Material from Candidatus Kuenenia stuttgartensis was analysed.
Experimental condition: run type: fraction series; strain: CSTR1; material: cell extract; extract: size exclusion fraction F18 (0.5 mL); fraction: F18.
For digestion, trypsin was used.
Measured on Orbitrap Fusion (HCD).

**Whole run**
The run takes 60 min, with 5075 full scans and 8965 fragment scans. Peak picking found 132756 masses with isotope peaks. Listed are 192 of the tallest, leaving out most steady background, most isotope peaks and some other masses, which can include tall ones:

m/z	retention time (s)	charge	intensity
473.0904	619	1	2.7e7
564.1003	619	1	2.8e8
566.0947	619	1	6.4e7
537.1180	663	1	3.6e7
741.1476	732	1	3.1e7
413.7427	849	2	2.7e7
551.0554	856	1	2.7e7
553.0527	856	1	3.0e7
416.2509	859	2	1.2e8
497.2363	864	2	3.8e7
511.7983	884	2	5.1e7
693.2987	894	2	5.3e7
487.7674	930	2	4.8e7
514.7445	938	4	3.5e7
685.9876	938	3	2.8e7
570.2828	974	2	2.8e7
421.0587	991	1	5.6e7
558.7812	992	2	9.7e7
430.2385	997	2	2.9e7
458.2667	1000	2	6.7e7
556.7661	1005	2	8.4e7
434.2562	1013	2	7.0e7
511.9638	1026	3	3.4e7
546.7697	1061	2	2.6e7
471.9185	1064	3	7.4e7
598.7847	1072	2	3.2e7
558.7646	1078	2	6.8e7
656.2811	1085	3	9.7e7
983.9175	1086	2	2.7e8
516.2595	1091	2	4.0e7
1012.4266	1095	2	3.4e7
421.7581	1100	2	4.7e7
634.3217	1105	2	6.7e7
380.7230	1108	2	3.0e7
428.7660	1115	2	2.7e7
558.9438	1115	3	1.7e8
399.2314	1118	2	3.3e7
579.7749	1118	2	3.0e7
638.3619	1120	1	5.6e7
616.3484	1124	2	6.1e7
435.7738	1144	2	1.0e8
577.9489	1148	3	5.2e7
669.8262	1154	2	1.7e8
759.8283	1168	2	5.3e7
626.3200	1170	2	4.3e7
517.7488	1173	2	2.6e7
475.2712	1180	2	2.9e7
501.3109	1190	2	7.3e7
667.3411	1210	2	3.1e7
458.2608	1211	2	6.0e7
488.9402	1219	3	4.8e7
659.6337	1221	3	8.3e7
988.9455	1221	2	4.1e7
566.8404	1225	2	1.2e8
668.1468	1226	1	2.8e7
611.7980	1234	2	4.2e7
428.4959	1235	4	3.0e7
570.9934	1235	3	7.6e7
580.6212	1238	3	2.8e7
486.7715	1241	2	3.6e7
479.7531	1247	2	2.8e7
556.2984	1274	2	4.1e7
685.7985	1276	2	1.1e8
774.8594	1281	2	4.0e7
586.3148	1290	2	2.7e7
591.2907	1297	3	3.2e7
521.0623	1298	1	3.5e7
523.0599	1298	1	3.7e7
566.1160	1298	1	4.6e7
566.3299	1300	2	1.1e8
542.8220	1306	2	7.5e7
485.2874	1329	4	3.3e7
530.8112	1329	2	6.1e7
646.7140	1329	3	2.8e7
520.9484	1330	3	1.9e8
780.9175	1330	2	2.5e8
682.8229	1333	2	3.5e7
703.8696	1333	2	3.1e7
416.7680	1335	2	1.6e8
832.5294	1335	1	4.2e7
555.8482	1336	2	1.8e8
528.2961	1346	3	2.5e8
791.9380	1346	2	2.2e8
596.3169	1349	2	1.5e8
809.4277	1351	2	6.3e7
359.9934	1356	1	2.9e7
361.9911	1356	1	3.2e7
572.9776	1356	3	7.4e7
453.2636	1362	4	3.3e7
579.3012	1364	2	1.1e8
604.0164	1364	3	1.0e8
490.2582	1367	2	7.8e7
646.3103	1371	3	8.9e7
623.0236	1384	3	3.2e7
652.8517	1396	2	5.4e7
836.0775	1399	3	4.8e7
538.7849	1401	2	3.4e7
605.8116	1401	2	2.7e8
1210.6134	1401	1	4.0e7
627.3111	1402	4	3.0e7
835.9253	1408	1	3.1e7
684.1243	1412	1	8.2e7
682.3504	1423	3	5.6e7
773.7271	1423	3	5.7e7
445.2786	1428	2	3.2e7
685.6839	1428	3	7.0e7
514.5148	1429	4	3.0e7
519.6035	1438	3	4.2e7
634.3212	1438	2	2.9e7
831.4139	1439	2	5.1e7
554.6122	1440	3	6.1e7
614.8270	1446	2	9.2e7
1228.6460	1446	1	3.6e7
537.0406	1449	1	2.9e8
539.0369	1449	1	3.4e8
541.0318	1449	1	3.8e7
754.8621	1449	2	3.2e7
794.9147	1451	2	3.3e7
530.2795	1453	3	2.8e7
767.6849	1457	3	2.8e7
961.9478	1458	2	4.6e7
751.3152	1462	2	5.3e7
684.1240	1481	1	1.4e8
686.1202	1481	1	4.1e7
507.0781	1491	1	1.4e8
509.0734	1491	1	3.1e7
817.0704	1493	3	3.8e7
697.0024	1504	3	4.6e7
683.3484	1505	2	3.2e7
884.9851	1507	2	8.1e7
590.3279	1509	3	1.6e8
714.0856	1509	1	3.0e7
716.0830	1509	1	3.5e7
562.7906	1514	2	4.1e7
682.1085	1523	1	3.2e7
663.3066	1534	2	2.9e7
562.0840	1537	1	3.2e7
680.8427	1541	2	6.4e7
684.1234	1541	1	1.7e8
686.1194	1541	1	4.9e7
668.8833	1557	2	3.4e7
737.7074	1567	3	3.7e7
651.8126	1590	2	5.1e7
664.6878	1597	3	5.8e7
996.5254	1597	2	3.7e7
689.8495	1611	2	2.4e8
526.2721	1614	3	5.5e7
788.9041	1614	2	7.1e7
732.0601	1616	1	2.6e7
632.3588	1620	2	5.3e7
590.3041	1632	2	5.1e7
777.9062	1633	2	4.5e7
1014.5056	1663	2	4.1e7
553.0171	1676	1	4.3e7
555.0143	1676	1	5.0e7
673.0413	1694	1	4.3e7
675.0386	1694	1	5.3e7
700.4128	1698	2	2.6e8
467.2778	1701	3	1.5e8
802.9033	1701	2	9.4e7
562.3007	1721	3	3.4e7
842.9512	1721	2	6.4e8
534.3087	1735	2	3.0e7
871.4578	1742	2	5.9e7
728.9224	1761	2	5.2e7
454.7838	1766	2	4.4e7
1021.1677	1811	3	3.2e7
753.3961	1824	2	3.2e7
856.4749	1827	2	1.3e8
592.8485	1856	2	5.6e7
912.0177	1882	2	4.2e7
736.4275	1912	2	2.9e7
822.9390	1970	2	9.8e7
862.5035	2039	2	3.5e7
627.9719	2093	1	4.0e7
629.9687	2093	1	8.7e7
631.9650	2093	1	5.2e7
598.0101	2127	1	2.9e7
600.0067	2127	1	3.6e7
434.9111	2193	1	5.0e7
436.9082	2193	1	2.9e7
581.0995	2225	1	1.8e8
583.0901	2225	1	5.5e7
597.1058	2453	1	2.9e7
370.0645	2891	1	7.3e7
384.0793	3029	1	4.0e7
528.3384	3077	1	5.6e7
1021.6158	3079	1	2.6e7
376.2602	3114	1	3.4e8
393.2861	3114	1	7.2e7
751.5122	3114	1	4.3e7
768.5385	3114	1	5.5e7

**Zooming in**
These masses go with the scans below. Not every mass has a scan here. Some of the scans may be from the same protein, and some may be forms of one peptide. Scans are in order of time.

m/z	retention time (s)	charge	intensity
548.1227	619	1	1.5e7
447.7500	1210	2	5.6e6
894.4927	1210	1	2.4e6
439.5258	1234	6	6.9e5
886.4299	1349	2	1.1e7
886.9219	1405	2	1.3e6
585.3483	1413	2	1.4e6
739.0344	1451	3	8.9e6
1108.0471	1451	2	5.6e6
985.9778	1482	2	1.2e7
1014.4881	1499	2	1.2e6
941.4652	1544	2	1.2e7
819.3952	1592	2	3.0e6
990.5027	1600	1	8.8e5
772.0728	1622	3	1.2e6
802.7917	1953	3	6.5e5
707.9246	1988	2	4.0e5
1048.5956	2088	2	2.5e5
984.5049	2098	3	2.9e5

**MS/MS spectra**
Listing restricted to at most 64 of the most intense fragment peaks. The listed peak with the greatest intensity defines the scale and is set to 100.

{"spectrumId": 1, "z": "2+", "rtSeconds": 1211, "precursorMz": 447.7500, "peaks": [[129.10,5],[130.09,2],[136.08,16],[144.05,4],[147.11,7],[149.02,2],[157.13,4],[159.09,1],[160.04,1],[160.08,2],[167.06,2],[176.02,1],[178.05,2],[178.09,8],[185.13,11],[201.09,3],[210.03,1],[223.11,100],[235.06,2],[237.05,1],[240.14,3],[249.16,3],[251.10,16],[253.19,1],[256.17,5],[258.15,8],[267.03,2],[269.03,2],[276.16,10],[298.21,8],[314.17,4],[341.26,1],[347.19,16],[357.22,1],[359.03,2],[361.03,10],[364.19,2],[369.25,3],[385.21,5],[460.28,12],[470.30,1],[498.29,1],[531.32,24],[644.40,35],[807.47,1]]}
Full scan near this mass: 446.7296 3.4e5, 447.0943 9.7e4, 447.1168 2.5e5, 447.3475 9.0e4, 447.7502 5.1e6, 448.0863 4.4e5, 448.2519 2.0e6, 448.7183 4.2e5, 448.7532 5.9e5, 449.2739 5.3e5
Peptide call: SYLALAEK (99%)
Protein: D-3-phosphoglycerate dehydrogenase (serA, Q1PZY1, Kuenenia stuttgartiensis)
What each peak is: a2 at 223.11, y6 at 644.40, y5 at 531.32, y3 at 347.19, imm(Y) at 136.08, b2 at 251.10, y4 at 460.28, LA internal at 185.13, y2 at 276.16, y2-H2O at 258.15, LAL internal at 298.21, y1 at 147.11, ALAE internal at 385.21, ALA internal at 256.17, y1-H2O at 129.10, LA-CO internal at 157.13, LAE internal at 314.17, LALA internal at 369.25, AE internal at 201.09, y1-NH3 at 130.09, b3 at 364.19, y7 at 807.47

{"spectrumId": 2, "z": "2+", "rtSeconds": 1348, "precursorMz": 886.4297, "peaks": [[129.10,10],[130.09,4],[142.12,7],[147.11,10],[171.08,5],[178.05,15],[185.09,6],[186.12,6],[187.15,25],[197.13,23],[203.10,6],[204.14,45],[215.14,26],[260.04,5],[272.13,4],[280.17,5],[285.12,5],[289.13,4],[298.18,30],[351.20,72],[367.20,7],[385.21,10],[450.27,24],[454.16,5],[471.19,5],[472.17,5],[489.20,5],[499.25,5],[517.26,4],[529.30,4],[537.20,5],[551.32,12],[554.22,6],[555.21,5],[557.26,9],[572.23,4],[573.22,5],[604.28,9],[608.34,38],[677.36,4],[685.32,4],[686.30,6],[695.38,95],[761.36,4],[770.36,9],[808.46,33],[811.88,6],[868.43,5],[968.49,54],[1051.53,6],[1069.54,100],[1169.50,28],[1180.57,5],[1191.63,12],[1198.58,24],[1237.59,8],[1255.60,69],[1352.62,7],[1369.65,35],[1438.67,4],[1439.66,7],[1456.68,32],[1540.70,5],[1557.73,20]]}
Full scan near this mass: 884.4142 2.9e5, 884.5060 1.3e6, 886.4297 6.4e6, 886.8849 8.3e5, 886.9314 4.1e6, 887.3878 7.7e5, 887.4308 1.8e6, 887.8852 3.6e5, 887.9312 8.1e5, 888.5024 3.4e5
Peptide call: ITTSNGETC[Carbamidomethyl]ISGTVFGK (99%)
Protein: D-3-phosphoglycerate dehydrogenase (serA, Q1PZY1, Kuenenia stuttgartiensis)
What each peak is: y10 at 1069.54, y7 at 695.38, y3 at 351.20, y12 at 1255.60, y9 at 968.49, y2 at 204.14, y6 at 608.34, y13 at 1369.65, y8 at 808.46, y14 at 1456.68, b3-H2O at 298.18, b2 at 215.14, a2 at 187.15, y11 at 1198.58, y4 at 450.27, b2-H2O at 197.13, y15 at 1557.73, y5 at 551.32, b4-H2O at 385.21, y1-H2O at 129.10, y1 at 147.11, b6-NH3 at 557.26, y15-H2O²⁺ at 770.36, y12-H2O at 1237.59, y13-NH3 at 1352.62, y14-NH3 at 1439.66, TT-H2O internal at 185.09, b7-NH3 at 686.30, y10-H2O at 1051.53, y2-H2O at 186.12, TT internal at 203.10, y11-H2O at 1180.57, b5-H2O at 499.25, y15-NH3 at 1540.70, y1-NH3 at 130.09, y13²⁺ at 685.32, y7-H2O at 677.36, y14-H2O at 1438.67, b5 at 517.26

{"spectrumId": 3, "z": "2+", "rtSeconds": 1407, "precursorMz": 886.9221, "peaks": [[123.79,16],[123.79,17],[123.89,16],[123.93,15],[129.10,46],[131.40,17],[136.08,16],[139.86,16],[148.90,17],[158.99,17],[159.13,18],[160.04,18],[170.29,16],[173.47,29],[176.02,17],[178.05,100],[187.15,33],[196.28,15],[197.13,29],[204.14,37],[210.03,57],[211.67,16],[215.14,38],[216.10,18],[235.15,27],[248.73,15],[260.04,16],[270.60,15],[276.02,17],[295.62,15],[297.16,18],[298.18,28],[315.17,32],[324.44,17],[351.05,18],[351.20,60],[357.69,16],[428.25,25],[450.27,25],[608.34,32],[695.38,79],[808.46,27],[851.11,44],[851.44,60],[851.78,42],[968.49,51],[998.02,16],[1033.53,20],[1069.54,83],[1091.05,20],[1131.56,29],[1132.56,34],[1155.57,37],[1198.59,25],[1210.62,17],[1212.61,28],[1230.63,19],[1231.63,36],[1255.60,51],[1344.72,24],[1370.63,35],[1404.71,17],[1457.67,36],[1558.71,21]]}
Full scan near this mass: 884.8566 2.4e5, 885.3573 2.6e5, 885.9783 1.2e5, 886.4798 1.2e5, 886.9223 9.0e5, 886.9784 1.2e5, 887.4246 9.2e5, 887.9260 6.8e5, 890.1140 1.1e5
Relative to scan 2, this peptide measures about 0.98 Da heavier. Recurring here: scan 2's y4, y6, y7, y8, y9, y10, y11 and y12. Moved by the same mass: that scan's y13 to 1370.63, y14 to 1457.67, y15 to 1558.71.
Peptide call: ITTSN[Deamidated]GETC[Carbamidomethyl]ISGTVFGK (99%)
Protein: D-3-phosphoglycerate dehydrogenase (serA, Q1PZY1, Kuenenia stuttgartiensis)
What each peak is: y10 at 1069.54, y7 at 695.38, y3 at 351.20, y9 at 968.49, y12 at 1255.60, y1-H2O at 129.10, b2 at 215.14, y2 at 204.14, y14 at 1457.67, y13 at 1370.63, a2 at 187.15, y6 at 608.34, b2-H2O at 197.13, b3-H2O at 298.18, y8 at 808.46, y4 at 450.27, y11 at 1198.59, y15 at 1558.71

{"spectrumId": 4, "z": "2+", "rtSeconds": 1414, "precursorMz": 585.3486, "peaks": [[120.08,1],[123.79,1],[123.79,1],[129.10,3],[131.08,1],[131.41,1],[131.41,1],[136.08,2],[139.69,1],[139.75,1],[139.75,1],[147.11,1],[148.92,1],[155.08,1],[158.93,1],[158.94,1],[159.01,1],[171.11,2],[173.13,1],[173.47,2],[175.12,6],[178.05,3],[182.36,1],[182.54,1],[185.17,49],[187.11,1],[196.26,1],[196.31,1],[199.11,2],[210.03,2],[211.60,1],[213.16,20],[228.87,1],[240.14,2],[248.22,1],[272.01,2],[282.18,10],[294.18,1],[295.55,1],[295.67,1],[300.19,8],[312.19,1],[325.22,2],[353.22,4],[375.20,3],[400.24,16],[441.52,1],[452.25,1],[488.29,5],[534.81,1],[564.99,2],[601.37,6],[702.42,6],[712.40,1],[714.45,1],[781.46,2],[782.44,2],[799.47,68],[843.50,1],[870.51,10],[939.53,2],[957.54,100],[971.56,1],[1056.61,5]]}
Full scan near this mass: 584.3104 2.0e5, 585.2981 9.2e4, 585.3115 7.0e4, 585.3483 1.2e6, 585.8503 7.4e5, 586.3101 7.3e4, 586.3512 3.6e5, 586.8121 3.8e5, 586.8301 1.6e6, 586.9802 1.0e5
Peptide call: LVSAPTLLAER (99%)
Protein: D-3-phosphoglycerate dehydrogenase (serA, Q1PZY1, Kuenenia stuttgartiensis)
What each peak is: y9 at 957.54, y7 at 799.47, a2 at 185.17, b2 at 213.16, y7²⁺ at 400.24, y8 at 870.51, b3-H2O at 282.18, b3 at 300.19, y6 at 702.42, y5 at 601.37, y1 at 175.12, y4 at 488.29, y10 at 1056.61, b4-H2O at 353.22, y3 at 375.20, PT-CO internal at 171.11, y7-H2O at 781.46, PT internal at 199.11, y9-H2O at 939.53, y7-NH3 at 782.44, PTL internal at 312.19, PTL-H2O internal at 294.18, VS internal at 187.11

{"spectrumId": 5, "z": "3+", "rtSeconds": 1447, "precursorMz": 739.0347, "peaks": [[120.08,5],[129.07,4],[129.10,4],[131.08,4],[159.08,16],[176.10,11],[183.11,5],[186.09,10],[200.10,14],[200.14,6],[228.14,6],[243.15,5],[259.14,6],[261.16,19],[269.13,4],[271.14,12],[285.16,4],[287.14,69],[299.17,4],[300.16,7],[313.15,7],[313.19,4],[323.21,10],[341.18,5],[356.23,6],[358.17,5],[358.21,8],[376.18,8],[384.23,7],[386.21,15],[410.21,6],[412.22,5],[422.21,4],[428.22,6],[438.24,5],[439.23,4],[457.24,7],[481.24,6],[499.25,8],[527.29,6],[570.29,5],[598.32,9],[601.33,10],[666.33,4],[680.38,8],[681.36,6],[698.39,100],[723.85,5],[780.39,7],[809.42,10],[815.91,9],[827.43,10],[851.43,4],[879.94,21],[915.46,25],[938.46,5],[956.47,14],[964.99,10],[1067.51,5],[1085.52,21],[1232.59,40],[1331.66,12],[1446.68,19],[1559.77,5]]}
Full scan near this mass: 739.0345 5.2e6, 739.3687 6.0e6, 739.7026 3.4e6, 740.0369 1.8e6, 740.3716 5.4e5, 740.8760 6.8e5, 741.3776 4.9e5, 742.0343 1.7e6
Peptide call: TGQVAGAALDVFEEEPPKDNK (99%)
Protein: D-3-phosphoglycerate dehydrogenase (serA, Q1PZY1, Kuenenia stuttgartiensis)
What each peak is: y6 at 698.39, b3 at 287.14, y10 at 1232.59, y17²⁺ at 915.46, y9 at 1085.52, y16²⁺ at 879.94, y12 at 1446.68, y2 at 261.16, b2 at 159.08, b4 at 386.21, y8 at 956.47, AGA internal at 200.10, y11 at 1331.66, AGAA internal at 271.14, GQ internal at 186.09, y5 at 601.33, PPK internal at 323.21, y7 at 827.43, y7-H2O at 809.42, y18²⁺ at 964.99, y14²⁺ at 815.91, a4 at 358.21, y6-H2O at 680.38, y3 at 376.18, ALD internal at 300.16, b5 at 457.24, y13²⁺ at 780.39, y6-NH3 at 681.36, QV-CO internal at 200.14, QV internal at 228.14, a3 at 259.14, y3-H2O at 358.17, PPKD internal at 438.24, y12²⁺ at 723.85, y8-H2O at 938.46, y13 at 1559.77, y6-NH3²⁺ at 341.18, imm(F) at 120.08, y2-H2O at 243.15, y9-H2O at 1067.51, QVA internal at 299.17, y11²⁺ at 666.33, b3-H2O at 269.13, y1-H2O at 129.10, b5-H2O at 439.23, y2²⁺ at 131.08, GAAL internal at 313.19, AG internal at 129.07, GQV internal at 285.16, y15²⁺ at 851.43

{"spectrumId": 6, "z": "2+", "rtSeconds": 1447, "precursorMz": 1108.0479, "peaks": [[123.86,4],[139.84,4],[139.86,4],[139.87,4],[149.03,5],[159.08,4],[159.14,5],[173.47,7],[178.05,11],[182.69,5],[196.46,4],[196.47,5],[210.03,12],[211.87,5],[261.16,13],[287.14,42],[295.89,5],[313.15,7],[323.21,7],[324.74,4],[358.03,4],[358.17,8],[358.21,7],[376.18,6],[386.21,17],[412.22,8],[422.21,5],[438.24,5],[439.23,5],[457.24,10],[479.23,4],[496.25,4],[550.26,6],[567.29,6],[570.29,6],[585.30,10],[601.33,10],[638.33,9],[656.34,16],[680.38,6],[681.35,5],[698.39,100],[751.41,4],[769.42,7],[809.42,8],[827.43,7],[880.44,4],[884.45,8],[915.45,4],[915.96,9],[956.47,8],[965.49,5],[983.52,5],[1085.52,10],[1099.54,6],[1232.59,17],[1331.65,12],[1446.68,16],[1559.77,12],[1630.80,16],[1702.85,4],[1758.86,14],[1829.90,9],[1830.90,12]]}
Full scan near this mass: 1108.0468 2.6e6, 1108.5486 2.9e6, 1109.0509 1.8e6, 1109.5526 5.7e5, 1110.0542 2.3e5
Same neutral mass as scan 5, at another charge and at about the same time. Shared peaks include scan 5's y7, y8, y9, y10, y11, y12, y13 and y17²⁺.
Peptide call: TGQVAGAALDVFEEEPPKDNK (99%)
Protein: D-3-phosphoglycerate dehydrogenase (serA, Q1PZY1, Kuenenia stuttgartiensis)
What each peak is: y6 at 698.39, b3 at 287.14, b4 at 386.21, y10 at 1232.59, y14 at 1630.80, y12 at 1446.68, b8 at 656.34, y16 at 1758.86, y2 at 261.16, y13 at 1559.77, y17 13C at 1830.90, y11 at 1331.65, b7 at 585.30, b5 at 457.24, y9 at 1085.52, y5 at 601.33, b8-H2O at 638.33, y17 at 1829.90, y3-H2O at 358.17, b10 at 884.45, y7-H2O at 809.42, y8 at 956.47, PPK internal at 323.21, y7 at 827.43, a4 at 358.21, b9 at 769.42, b7-H2O at 567.29, parent-NH3²⁺ at 1099.54, y3 at 376.18, y6-H2O at 680.38, b5-H2O at 439.23, b11 at 983.52, PPKD internal at 438.24, y6-NH3 at 681.35, b6-H2O at 496.25, b9-H2O at 751.41, b2 at 159.08, y17²⁺ at 915.45

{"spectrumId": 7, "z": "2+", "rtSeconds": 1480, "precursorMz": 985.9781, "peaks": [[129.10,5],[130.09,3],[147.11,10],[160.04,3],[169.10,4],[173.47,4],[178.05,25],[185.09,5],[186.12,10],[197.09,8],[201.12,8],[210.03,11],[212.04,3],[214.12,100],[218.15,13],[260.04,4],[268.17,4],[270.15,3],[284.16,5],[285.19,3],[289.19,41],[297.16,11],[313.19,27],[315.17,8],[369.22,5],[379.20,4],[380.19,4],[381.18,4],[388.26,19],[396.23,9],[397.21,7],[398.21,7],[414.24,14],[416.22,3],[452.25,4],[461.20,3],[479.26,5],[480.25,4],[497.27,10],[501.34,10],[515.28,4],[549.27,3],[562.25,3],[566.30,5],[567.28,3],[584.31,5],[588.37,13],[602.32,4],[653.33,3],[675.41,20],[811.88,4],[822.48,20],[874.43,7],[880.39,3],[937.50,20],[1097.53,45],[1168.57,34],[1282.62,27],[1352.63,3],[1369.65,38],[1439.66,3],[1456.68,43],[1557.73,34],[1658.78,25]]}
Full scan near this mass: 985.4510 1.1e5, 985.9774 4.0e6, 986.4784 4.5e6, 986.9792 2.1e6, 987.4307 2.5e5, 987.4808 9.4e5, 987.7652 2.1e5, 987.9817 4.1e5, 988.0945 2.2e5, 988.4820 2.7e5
Peptide call: VNVTTSSNAC[Carbamidomethyl]DFSSLVAAK (99%)
Protein: D-3-phosphoglycerate dehydrogenase (serA, Q1PZY1, Kuenenia stuttgartiensis)
What each peak is: b2 at 214.12, y10 at 1097.53, y14 at 1456.68, y3 at 289.19, y13 at 1369.65, y11 at 1168.57, y15 at 1557.73, y12 at 1282.62, b3 at 313.19, y16 at 1658.78, y9 at 937.50, y8 at 822.48, y7 at 675.41, y4 at 388.26, b4 at 414.24, y6 at 588.37, y2 at 218.15, NVT-H2O internal at 297.16, b5-H2O at 497.27, y1 at 147.11, a2 at 186.12, y5 at 501.34, b4-H2O at 396.23, b2-NH3 at 197.09, NVT internal at 315.17, y2-NH3 at 201.12, b9 at 874.43, b4-NH3 at 397.21, b6-H2O at 584.31, y1-H2O at 129.10, b5 at 515.28, b6 at 602.32, y14-NH3 at 1439.66, y10²⁺ at 549.27, y1-NH3 at 130.09, y13-NH3 at 1352.63, a3 at 285.19, NVTT internal at 416.22

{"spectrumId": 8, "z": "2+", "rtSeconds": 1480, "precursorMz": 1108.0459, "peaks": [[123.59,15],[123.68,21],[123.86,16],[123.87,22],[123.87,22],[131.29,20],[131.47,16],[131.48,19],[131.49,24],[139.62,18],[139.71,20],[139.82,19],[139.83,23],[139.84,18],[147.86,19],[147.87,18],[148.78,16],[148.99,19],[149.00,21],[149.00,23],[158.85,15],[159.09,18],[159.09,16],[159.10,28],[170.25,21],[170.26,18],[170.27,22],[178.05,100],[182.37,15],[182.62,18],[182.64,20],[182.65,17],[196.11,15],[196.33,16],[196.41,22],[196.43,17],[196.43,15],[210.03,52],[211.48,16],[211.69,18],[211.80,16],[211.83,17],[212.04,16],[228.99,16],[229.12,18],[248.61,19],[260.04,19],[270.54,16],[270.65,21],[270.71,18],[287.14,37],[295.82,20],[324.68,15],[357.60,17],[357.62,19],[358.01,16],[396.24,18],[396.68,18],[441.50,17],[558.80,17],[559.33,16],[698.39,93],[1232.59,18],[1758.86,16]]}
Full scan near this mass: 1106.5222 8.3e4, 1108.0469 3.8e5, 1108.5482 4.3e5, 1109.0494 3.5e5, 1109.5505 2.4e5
Same precursor as scan 6. The peaks in common include that scan's b3, y6, y10 and y16.
Peptide call: TGQVAGAALDVFEEEPPKDNK (60%)
Protein: D-3-phosphoglycerate dehydrogenase (serA, Q1PZY1, Kuenenia stuttgartiensis), if the peptide is right
What each peak is: y6 at 698.39, b3 at 287.14, y10 at 1232.59, y16 at 1758.86

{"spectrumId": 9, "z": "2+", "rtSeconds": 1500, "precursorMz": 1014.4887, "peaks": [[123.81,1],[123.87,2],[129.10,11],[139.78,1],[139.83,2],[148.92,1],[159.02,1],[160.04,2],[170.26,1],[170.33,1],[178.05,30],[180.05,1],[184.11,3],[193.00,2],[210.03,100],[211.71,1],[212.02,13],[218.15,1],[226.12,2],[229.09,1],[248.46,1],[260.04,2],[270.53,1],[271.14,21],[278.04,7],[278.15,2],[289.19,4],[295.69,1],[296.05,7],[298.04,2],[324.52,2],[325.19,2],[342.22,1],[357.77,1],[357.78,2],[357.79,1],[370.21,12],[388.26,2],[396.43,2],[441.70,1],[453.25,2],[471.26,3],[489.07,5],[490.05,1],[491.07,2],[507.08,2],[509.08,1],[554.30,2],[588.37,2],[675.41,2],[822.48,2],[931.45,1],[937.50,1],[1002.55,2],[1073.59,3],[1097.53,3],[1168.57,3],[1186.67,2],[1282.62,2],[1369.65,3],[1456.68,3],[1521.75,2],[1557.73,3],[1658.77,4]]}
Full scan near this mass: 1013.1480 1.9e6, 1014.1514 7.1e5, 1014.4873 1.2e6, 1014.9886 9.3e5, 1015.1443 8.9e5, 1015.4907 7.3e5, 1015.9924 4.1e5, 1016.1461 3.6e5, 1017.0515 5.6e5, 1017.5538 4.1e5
Against scan 7, the neutral mass is about 57.02 Da heavier. Recurring here: scan 7's y9, y10, y11, y12, y13, y14, y15 and y16. Moved by the same mass: that scan's b2 to 271.14, b3 to 370.21, b4 to 471.26, b9 to 931.45.
Peptide call: [Carbamidomethyl]-VNVTTSSNAC[Carbamidomethyl]DFSSLVAAK (70%)
Protein: D-3-phosphoglycerate dehydrogenase (serA, Q1PZY1, Kuenenia stuttgartiensis), if the peptide is right
What each peak is: b2 at 271.14, b3 at 370.21, a1 at 129.10, y16 at 1658.77, y3 at 289.19, y14 at 1456.68, y13 at 1369.65, y15 at 1557.73, y10 at 1097.53, y11 at 1168.57, b4 at 471.26, y7 at 675.41, y12 at 1282.62, y4 at 388.26, b5-H2O at 554.30, y6 at 588.37, y8 at 822.48, b4-H2O at 453.25, y2 at 218.15, y9 at 937.50, a3 at 342.22, b9 at 931.45

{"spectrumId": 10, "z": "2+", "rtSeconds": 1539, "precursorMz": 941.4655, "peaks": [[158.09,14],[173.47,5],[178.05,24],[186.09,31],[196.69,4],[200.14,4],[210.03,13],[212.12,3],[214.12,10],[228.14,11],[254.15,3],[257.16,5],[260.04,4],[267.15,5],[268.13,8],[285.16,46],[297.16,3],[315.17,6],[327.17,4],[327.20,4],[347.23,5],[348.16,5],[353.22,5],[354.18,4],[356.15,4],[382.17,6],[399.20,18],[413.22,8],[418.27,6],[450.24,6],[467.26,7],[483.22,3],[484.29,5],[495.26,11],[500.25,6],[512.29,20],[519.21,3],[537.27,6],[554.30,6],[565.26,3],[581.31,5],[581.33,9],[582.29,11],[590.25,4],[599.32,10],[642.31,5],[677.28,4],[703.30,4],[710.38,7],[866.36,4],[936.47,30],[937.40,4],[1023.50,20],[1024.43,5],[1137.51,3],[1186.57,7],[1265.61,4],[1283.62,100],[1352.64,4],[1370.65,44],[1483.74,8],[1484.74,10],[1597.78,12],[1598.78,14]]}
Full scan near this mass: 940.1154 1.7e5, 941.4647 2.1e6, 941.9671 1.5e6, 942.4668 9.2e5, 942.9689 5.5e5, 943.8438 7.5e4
Peptide call: NAVNLSPYSPEEYASLK (99%)
Protein: D-3-phosphoglycerate dehydrogenase (serA, Q1PZY1, Kuenenia stuttgartiensis)
What each peak is: y11 at 1283.62, b3 at 285.16, y12 at 1370.65, b2 at 186.09, y8 at 936.47, y9 at 1023.50, b5 at 512.29, b4 at 399.20, a2 at 158.09, y14 13C at 1598.78, y14 at 1597.78, b6-NH3 at 582.29, b5-NH3 at 495.26, NL internal at 228.14, VN internal at 214.12, y13 13C at 1484.74, b6 at 599.32, y5 at 581.33, y13 at 1483.74, b3-NH3 at 268.13, y10 at 1186.57, y6 at 710.38, NLS internal at 315.17, b4-NH3 at 382.17, y4 at 418.27, b3-H2O at 267.15, SPY internal at 348.16, y3 at 347.23, a3 at 257.16, y11²⁺ at 642.31, b6-H2O at 581.31, a5 at 484.29, PEE internal at 356.15, PEEYAS internal at 677.28, VNL internal at 327.20, NL-CO internal at 200.14, y11-H2O at 1265.61, PEEYA internal at 590.25, PYSPEE internal at 703.30, y12-H2O at 1352.64, PEEY internal at 519.21, NLS-H2O internal at 297.16

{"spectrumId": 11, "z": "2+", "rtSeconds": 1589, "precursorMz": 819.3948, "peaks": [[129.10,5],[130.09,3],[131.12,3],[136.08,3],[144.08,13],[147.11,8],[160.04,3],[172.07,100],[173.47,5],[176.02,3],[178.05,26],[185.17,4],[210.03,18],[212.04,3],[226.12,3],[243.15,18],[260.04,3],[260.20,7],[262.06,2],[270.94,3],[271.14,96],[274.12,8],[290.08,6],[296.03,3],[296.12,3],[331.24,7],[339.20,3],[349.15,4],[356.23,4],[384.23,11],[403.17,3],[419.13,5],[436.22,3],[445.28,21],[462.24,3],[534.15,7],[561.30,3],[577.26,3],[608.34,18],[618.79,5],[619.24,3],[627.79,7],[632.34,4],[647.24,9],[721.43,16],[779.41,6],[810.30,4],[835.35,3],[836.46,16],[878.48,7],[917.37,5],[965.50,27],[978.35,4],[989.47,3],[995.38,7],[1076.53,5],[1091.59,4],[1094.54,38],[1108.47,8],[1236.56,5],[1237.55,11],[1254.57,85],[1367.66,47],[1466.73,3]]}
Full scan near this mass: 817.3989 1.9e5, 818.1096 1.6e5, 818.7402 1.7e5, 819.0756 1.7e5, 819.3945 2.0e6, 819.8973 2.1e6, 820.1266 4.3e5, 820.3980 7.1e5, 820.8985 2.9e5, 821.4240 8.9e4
Peptide call: [Carbamidomethyl]-GGVIC[Carbamidomethyl]EEDLYNAIK (70%)
Protein: D-3-phosphoglycerate dehydrogenase (serA, Q1PZY1, Kuenenia stuttgartiensis), if the peptide is right
What each peak is: b2 at 172.07, b3 at 271.14, y10 at 1254.57, y11 at 1367.66, y9 at 1094.54, y8 at 965.50, y4 at 445.28, y5 at 608.34, a3 at 243.15, y7 at 836.46, y6 at 721.43, a2 at 144.08, b4 at 384.23, y10-NH3 at 1237.55, y1 at 147.11, IC[Carbamidomethyl] internal at 274.12, y10²⁺ at 627.79, C[Carbamidomethyl]EED internal at 534.15, y3 at 331.24, y2 at 260.20, C[Carbamidomethyl]E internal at 290.08, y1-H2O at 129.10, C[Carbamidomethyl]EE internal at 419.13, y9-H2O at 1076.53, y10-H2O²⁺ at 618.79, y10-H2O at 1236.56, b8 at 917.37, a4 at 356.23, YNA internal at 349.15, y12 at 1466.73, IC[Carbamidomethyl]E internal at 403.17, y1-NH3 at 130.09, LYNA internal at 462.24, imm(Y) at 136.08

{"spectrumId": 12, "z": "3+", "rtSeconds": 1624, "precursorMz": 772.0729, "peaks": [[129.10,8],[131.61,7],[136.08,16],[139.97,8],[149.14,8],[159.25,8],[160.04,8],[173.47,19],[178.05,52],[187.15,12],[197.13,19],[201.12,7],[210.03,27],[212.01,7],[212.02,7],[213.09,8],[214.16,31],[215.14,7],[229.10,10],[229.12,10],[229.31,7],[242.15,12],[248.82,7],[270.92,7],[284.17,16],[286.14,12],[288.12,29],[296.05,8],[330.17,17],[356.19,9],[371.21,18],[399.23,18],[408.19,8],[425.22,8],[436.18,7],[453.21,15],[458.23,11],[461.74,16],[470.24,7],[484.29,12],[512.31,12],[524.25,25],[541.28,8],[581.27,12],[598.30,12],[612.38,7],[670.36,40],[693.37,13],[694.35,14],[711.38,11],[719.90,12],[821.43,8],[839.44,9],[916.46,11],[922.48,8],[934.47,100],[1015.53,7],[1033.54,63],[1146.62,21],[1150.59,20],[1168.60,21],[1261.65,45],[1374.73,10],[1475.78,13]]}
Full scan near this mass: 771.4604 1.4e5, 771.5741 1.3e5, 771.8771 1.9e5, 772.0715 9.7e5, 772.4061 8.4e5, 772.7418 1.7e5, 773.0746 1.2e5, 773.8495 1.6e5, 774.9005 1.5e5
Peptide call: QINNAGIQTLDIVYTGEISHK (99%)
Protein: D-3-phosphoglycerate dehydrogenase (serA, Q1PZY1, Kuenenia stuttgartiensis)
What each peak is: y8 at 934.47, y9 at 1033.54, y11 at 1261.65, y6 at 670.36, a2 at 214.16, TGE internal at 288.12, b5-NH3 at 524.25, y10 at 1146.62, b11 at 1168.60, b11-H2O at 1150.59, TL-H2O internal at 197.13, y3 at 371.21, TLD internal at 330.17, y2 at 284.17, imm(Y) at 136.08, b4-NH3 at 453.21, b7-NH3 at 694.35, b7-H2O at 693.37, y13 at 1475.78, TL-CO internal at 187.15, b6-NH3 at 581.27, b6 at 598.30, b2 at 242.15, y4 at 484.29, y8-H2O at 916.46, b7 at 711.38, QTLD internal at 458.23, LD internal at 229.12, NN internal at 229.10, y12 at 1374.73, b3 at 356.19, b8 at 839.44, b9-H2O at 922.48, b5 at 541.28, y1-H2O at 129.10, b8-H2O at 821.43, TL internal at 215.14, b4 at 470.24, y9-H2O at 1015.53, IS internal at 201.12

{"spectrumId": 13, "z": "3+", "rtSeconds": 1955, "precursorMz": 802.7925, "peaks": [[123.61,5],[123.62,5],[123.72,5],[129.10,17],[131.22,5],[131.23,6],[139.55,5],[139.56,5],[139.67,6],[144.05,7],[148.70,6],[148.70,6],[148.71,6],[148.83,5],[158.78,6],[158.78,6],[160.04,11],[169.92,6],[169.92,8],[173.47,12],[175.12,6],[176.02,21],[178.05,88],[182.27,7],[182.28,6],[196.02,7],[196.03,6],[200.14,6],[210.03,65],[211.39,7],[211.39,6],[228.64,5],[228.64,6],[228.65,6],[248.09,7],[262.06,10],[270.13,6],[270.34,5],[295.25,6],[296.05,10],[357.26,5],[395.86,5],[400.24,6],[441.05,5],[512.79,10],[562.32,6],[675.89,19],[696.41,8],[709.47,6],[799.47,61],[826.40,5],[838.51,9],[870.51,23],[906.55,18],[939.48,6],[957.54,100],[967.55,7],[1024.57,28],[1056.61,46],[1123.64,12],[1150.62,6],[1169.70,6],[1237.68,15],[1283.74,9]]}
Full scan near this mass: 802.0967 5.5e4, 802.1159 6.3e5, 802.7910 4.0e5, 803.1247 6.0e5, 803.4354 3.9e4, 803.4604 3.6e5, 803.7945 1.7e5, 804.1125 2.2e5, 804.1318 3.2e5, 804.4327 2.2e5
Against scan 4, the neutral mass is about 1236.67 Da heavier. The peaks in common include that scan's y1, y7, y7²⁺, y8, y9 and y10.
Peptide call: GLLKPSLEEGVNLVSAPTLLAER (99%)
Protein: D-3-phosphoglycerate dehydrogenase (serA, Q1PZY1, Kuenenia stuttgartiensis)
What each peak is: y9 at 957.54, y7 at 799.47, y10 at 1056.61, b10 at 1024.57, y8 at 870.51, b13²⁺ at 675.89, b12 at 1237.68, b11 at 1123.64, b10²⁺ at 512.79, y12 at 1283.74, b8 at 838.51, b9 at 967.55, y7²⁺ at 400.24, y11 at 1169.70, y1 at 175.12, b7 at 709.47, b11²⁺ at 562.32

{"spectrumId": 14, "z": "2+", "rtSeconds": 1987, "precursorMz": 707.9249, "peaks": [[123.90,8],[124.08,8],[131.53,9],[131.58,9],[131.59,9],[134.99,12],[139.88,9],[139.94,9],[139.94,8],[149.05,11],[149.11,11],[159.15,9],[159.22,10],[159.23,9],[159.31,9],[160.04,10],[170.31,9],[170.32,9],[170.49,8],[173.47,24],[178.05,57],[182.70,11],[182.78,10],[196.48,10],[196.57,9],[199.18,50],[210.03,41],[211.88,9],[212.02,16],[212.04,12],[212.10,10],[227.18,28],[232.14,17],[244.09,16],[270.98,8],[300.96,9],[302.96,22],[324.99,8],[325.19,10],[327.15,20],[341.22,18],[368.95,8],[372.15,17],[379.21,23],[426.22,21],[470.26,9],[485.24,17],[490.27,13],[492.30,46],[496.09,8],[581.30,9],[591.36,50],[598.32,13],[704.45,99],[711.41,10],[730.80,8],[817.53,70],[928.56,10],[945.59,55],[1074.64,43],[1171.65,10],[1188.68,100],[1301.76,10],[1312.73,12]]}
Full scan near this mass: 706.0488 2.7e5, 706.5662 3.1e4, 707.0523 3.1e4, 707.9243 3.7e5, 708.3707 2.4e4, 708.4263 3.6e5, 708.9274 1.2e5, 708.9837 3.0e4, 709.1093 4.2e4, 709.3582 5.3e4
Peptide call: ILNEQILVLFGR (99%)
Protein: D-3-phosphoglycerate dehydrogenase (serA, Q1PZY1, Kuenenia stuttgartiensis)
What each peak is: y10 at 1188.68, y6 at 704.45, y7 at 817.53, y8 at 945.59, y5 at 591.36, a2 at 199.18, y4 at 492.30, y9 at 1074.64, b2 at 227.18, y3 at 379.21, b3 at 341.22, LNEQ internal at 485.24, y2 at 232.14, NEQ internal at 372.15, NE internal at 244.09, b5 at 598.32, y8-NH3 at 928.56, b6 at 711.41, y10-NH3 at 1171.65, y11 at 1301.76, b4 at 470.26, b5-NH3 at 581.30

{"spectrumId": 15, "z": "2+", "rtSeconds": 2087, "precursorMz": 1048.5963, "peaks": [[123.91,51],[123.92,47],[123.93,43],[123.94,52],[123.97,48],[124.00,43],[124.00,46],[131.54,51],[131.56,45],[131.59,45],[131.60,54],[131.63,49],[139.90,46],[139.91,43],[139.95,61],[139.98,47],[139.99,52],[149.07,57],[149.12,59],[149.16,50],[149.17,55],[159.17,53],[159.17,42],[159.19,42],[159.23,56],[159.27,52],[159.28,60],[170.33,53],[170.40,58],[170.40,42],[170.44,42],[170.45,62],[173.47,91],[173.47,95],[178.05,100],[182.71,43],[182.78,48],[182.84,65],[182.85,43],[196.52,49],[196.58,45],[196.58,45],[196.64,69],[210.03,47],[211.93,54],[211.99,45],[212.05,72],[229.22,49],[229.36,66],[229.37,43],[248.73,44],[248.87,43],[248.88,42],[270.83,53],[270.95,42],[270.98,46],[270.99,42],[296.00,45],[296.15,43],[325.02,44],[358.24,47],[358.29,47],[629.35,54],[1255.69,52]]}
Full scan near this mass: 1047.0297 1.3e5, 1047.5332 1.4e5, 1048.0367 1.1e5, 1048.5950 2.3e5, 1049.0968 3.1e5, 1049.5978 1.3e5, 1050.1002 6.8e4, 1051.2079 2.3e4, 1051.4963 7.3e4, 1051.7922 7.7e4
Peptide call: IVTDSLIVGLLKPSLEEGVN (60%)
Protein: D-3-phosphoglycerate dehydrogenase (serA, Q1PZY1, Kuenenia stuttgartiensis), if the peptide is right
What each peak is: b6 at 629.35, y12 at 1255.69

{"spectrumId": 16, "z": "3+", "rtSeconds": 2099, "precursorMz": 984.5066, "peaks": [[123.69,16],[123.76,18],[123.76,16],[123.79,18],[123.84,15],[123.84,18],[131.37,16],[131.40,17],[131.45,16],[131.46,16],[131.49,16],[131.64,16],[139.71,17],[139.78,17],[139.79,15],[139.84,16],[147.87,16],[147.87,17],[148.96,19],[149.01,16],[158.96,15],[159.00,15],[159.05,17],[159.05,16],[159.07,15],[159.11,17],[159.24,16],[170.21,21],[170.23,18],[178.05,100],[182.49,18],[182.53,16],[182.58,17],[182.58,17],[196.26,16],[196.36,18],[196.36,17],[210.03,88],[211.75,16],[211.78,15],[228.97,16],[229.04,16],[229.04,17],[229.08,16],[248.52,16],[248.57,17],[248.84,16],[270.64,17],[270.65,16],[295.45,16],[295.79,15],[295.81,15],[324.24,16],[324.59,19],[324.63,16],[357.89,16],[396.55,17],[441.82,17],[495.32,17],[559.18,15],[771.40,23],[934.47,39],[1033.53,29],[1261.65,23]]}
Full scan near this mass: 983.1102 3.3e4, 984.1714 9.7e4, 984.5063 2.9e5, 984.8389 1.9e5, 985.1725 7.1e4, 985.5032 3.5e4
Peptide call: MGSFLTQINNAGIQTLDIVYTGEISHK picked at isotope +1 (60%)
Protein: D-3-phosphoglycerate dehydrogenase (serA, Q1PZY1, Kuenenia stuttgartiensis), if the peptide is right
What each peak is: y8 at 934.47, y9 at 1033.53, y7 at 771.40, y11 at 1261.65

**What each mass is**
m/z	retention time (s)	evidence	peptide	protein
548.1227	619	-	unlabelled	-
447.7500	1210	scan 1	SYLALAEK	serA
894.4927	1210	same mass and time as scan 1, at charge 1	SYLALAEK	serA
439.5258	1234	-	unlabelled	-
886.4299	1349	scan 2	ITTSNGETC[Carbamidomethyl]ISGTVFGK	serA
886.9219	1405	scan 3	ITTSN[Deamidated]GETC[Carbamidomethyl]ISGTVFGK	serA
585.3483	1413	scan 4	LVSAPTLLAER	serA
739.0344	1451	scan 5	TGQVAGAALDVFEEEPPKDNK	serA
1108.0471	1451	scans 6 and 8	TGQVAGAALDVFEEEPPKDNK	serA
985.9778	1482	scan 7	VNVTTSSNAC[Carbamidomethyl]DFSSLVAAK	serA
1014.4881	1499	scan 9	[Carbamidomethyl]-VNVTTSSNAC[Carbamidomethyl]DFSSLVAAK (uncertain)	serA, if the peptide is right
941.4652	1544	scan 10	NAVNLSPYSPEEYASLK	serA
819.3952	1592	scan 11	[Carbamidomethyl]-GGVIC[Carbamidomethyl]EEDLYNAIK (uncertain)	serA, if the peptide is right
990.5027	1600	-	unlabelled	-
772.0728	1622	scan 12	QINNAGIQTLDIVYTGEISHK	serA
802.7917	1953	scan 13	GLLKPSLEEGVNLVSAPTLLAER	serA
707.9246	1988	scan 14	ILNEQILVLFGR	serA
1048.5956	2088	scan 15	IVTDSLIVGLLKPSLEEGVN (uncertain)	serA, if the peptide is right
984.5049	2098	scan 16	MGSFLTQINNAGIQTLDIVYTGEISHK picked at isotope +1 (uncertain)	serA, if the peptide is right

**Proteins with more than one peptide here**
- Scans 1, 2, 3, 4, 5, 6, 7, 10, 12, 13 and 14: 9 peptides of D-3-phosphoglycerate dehydrogenase (serA, Q1PZY1, Kuenenia stuttgartiensis). These scans cover residues 255-275, 318-342, 349-369, 381-403, 407-442 and 458-469 of its 535 residues. Scans 8, 9, 11, 15 and 16 may belong here too.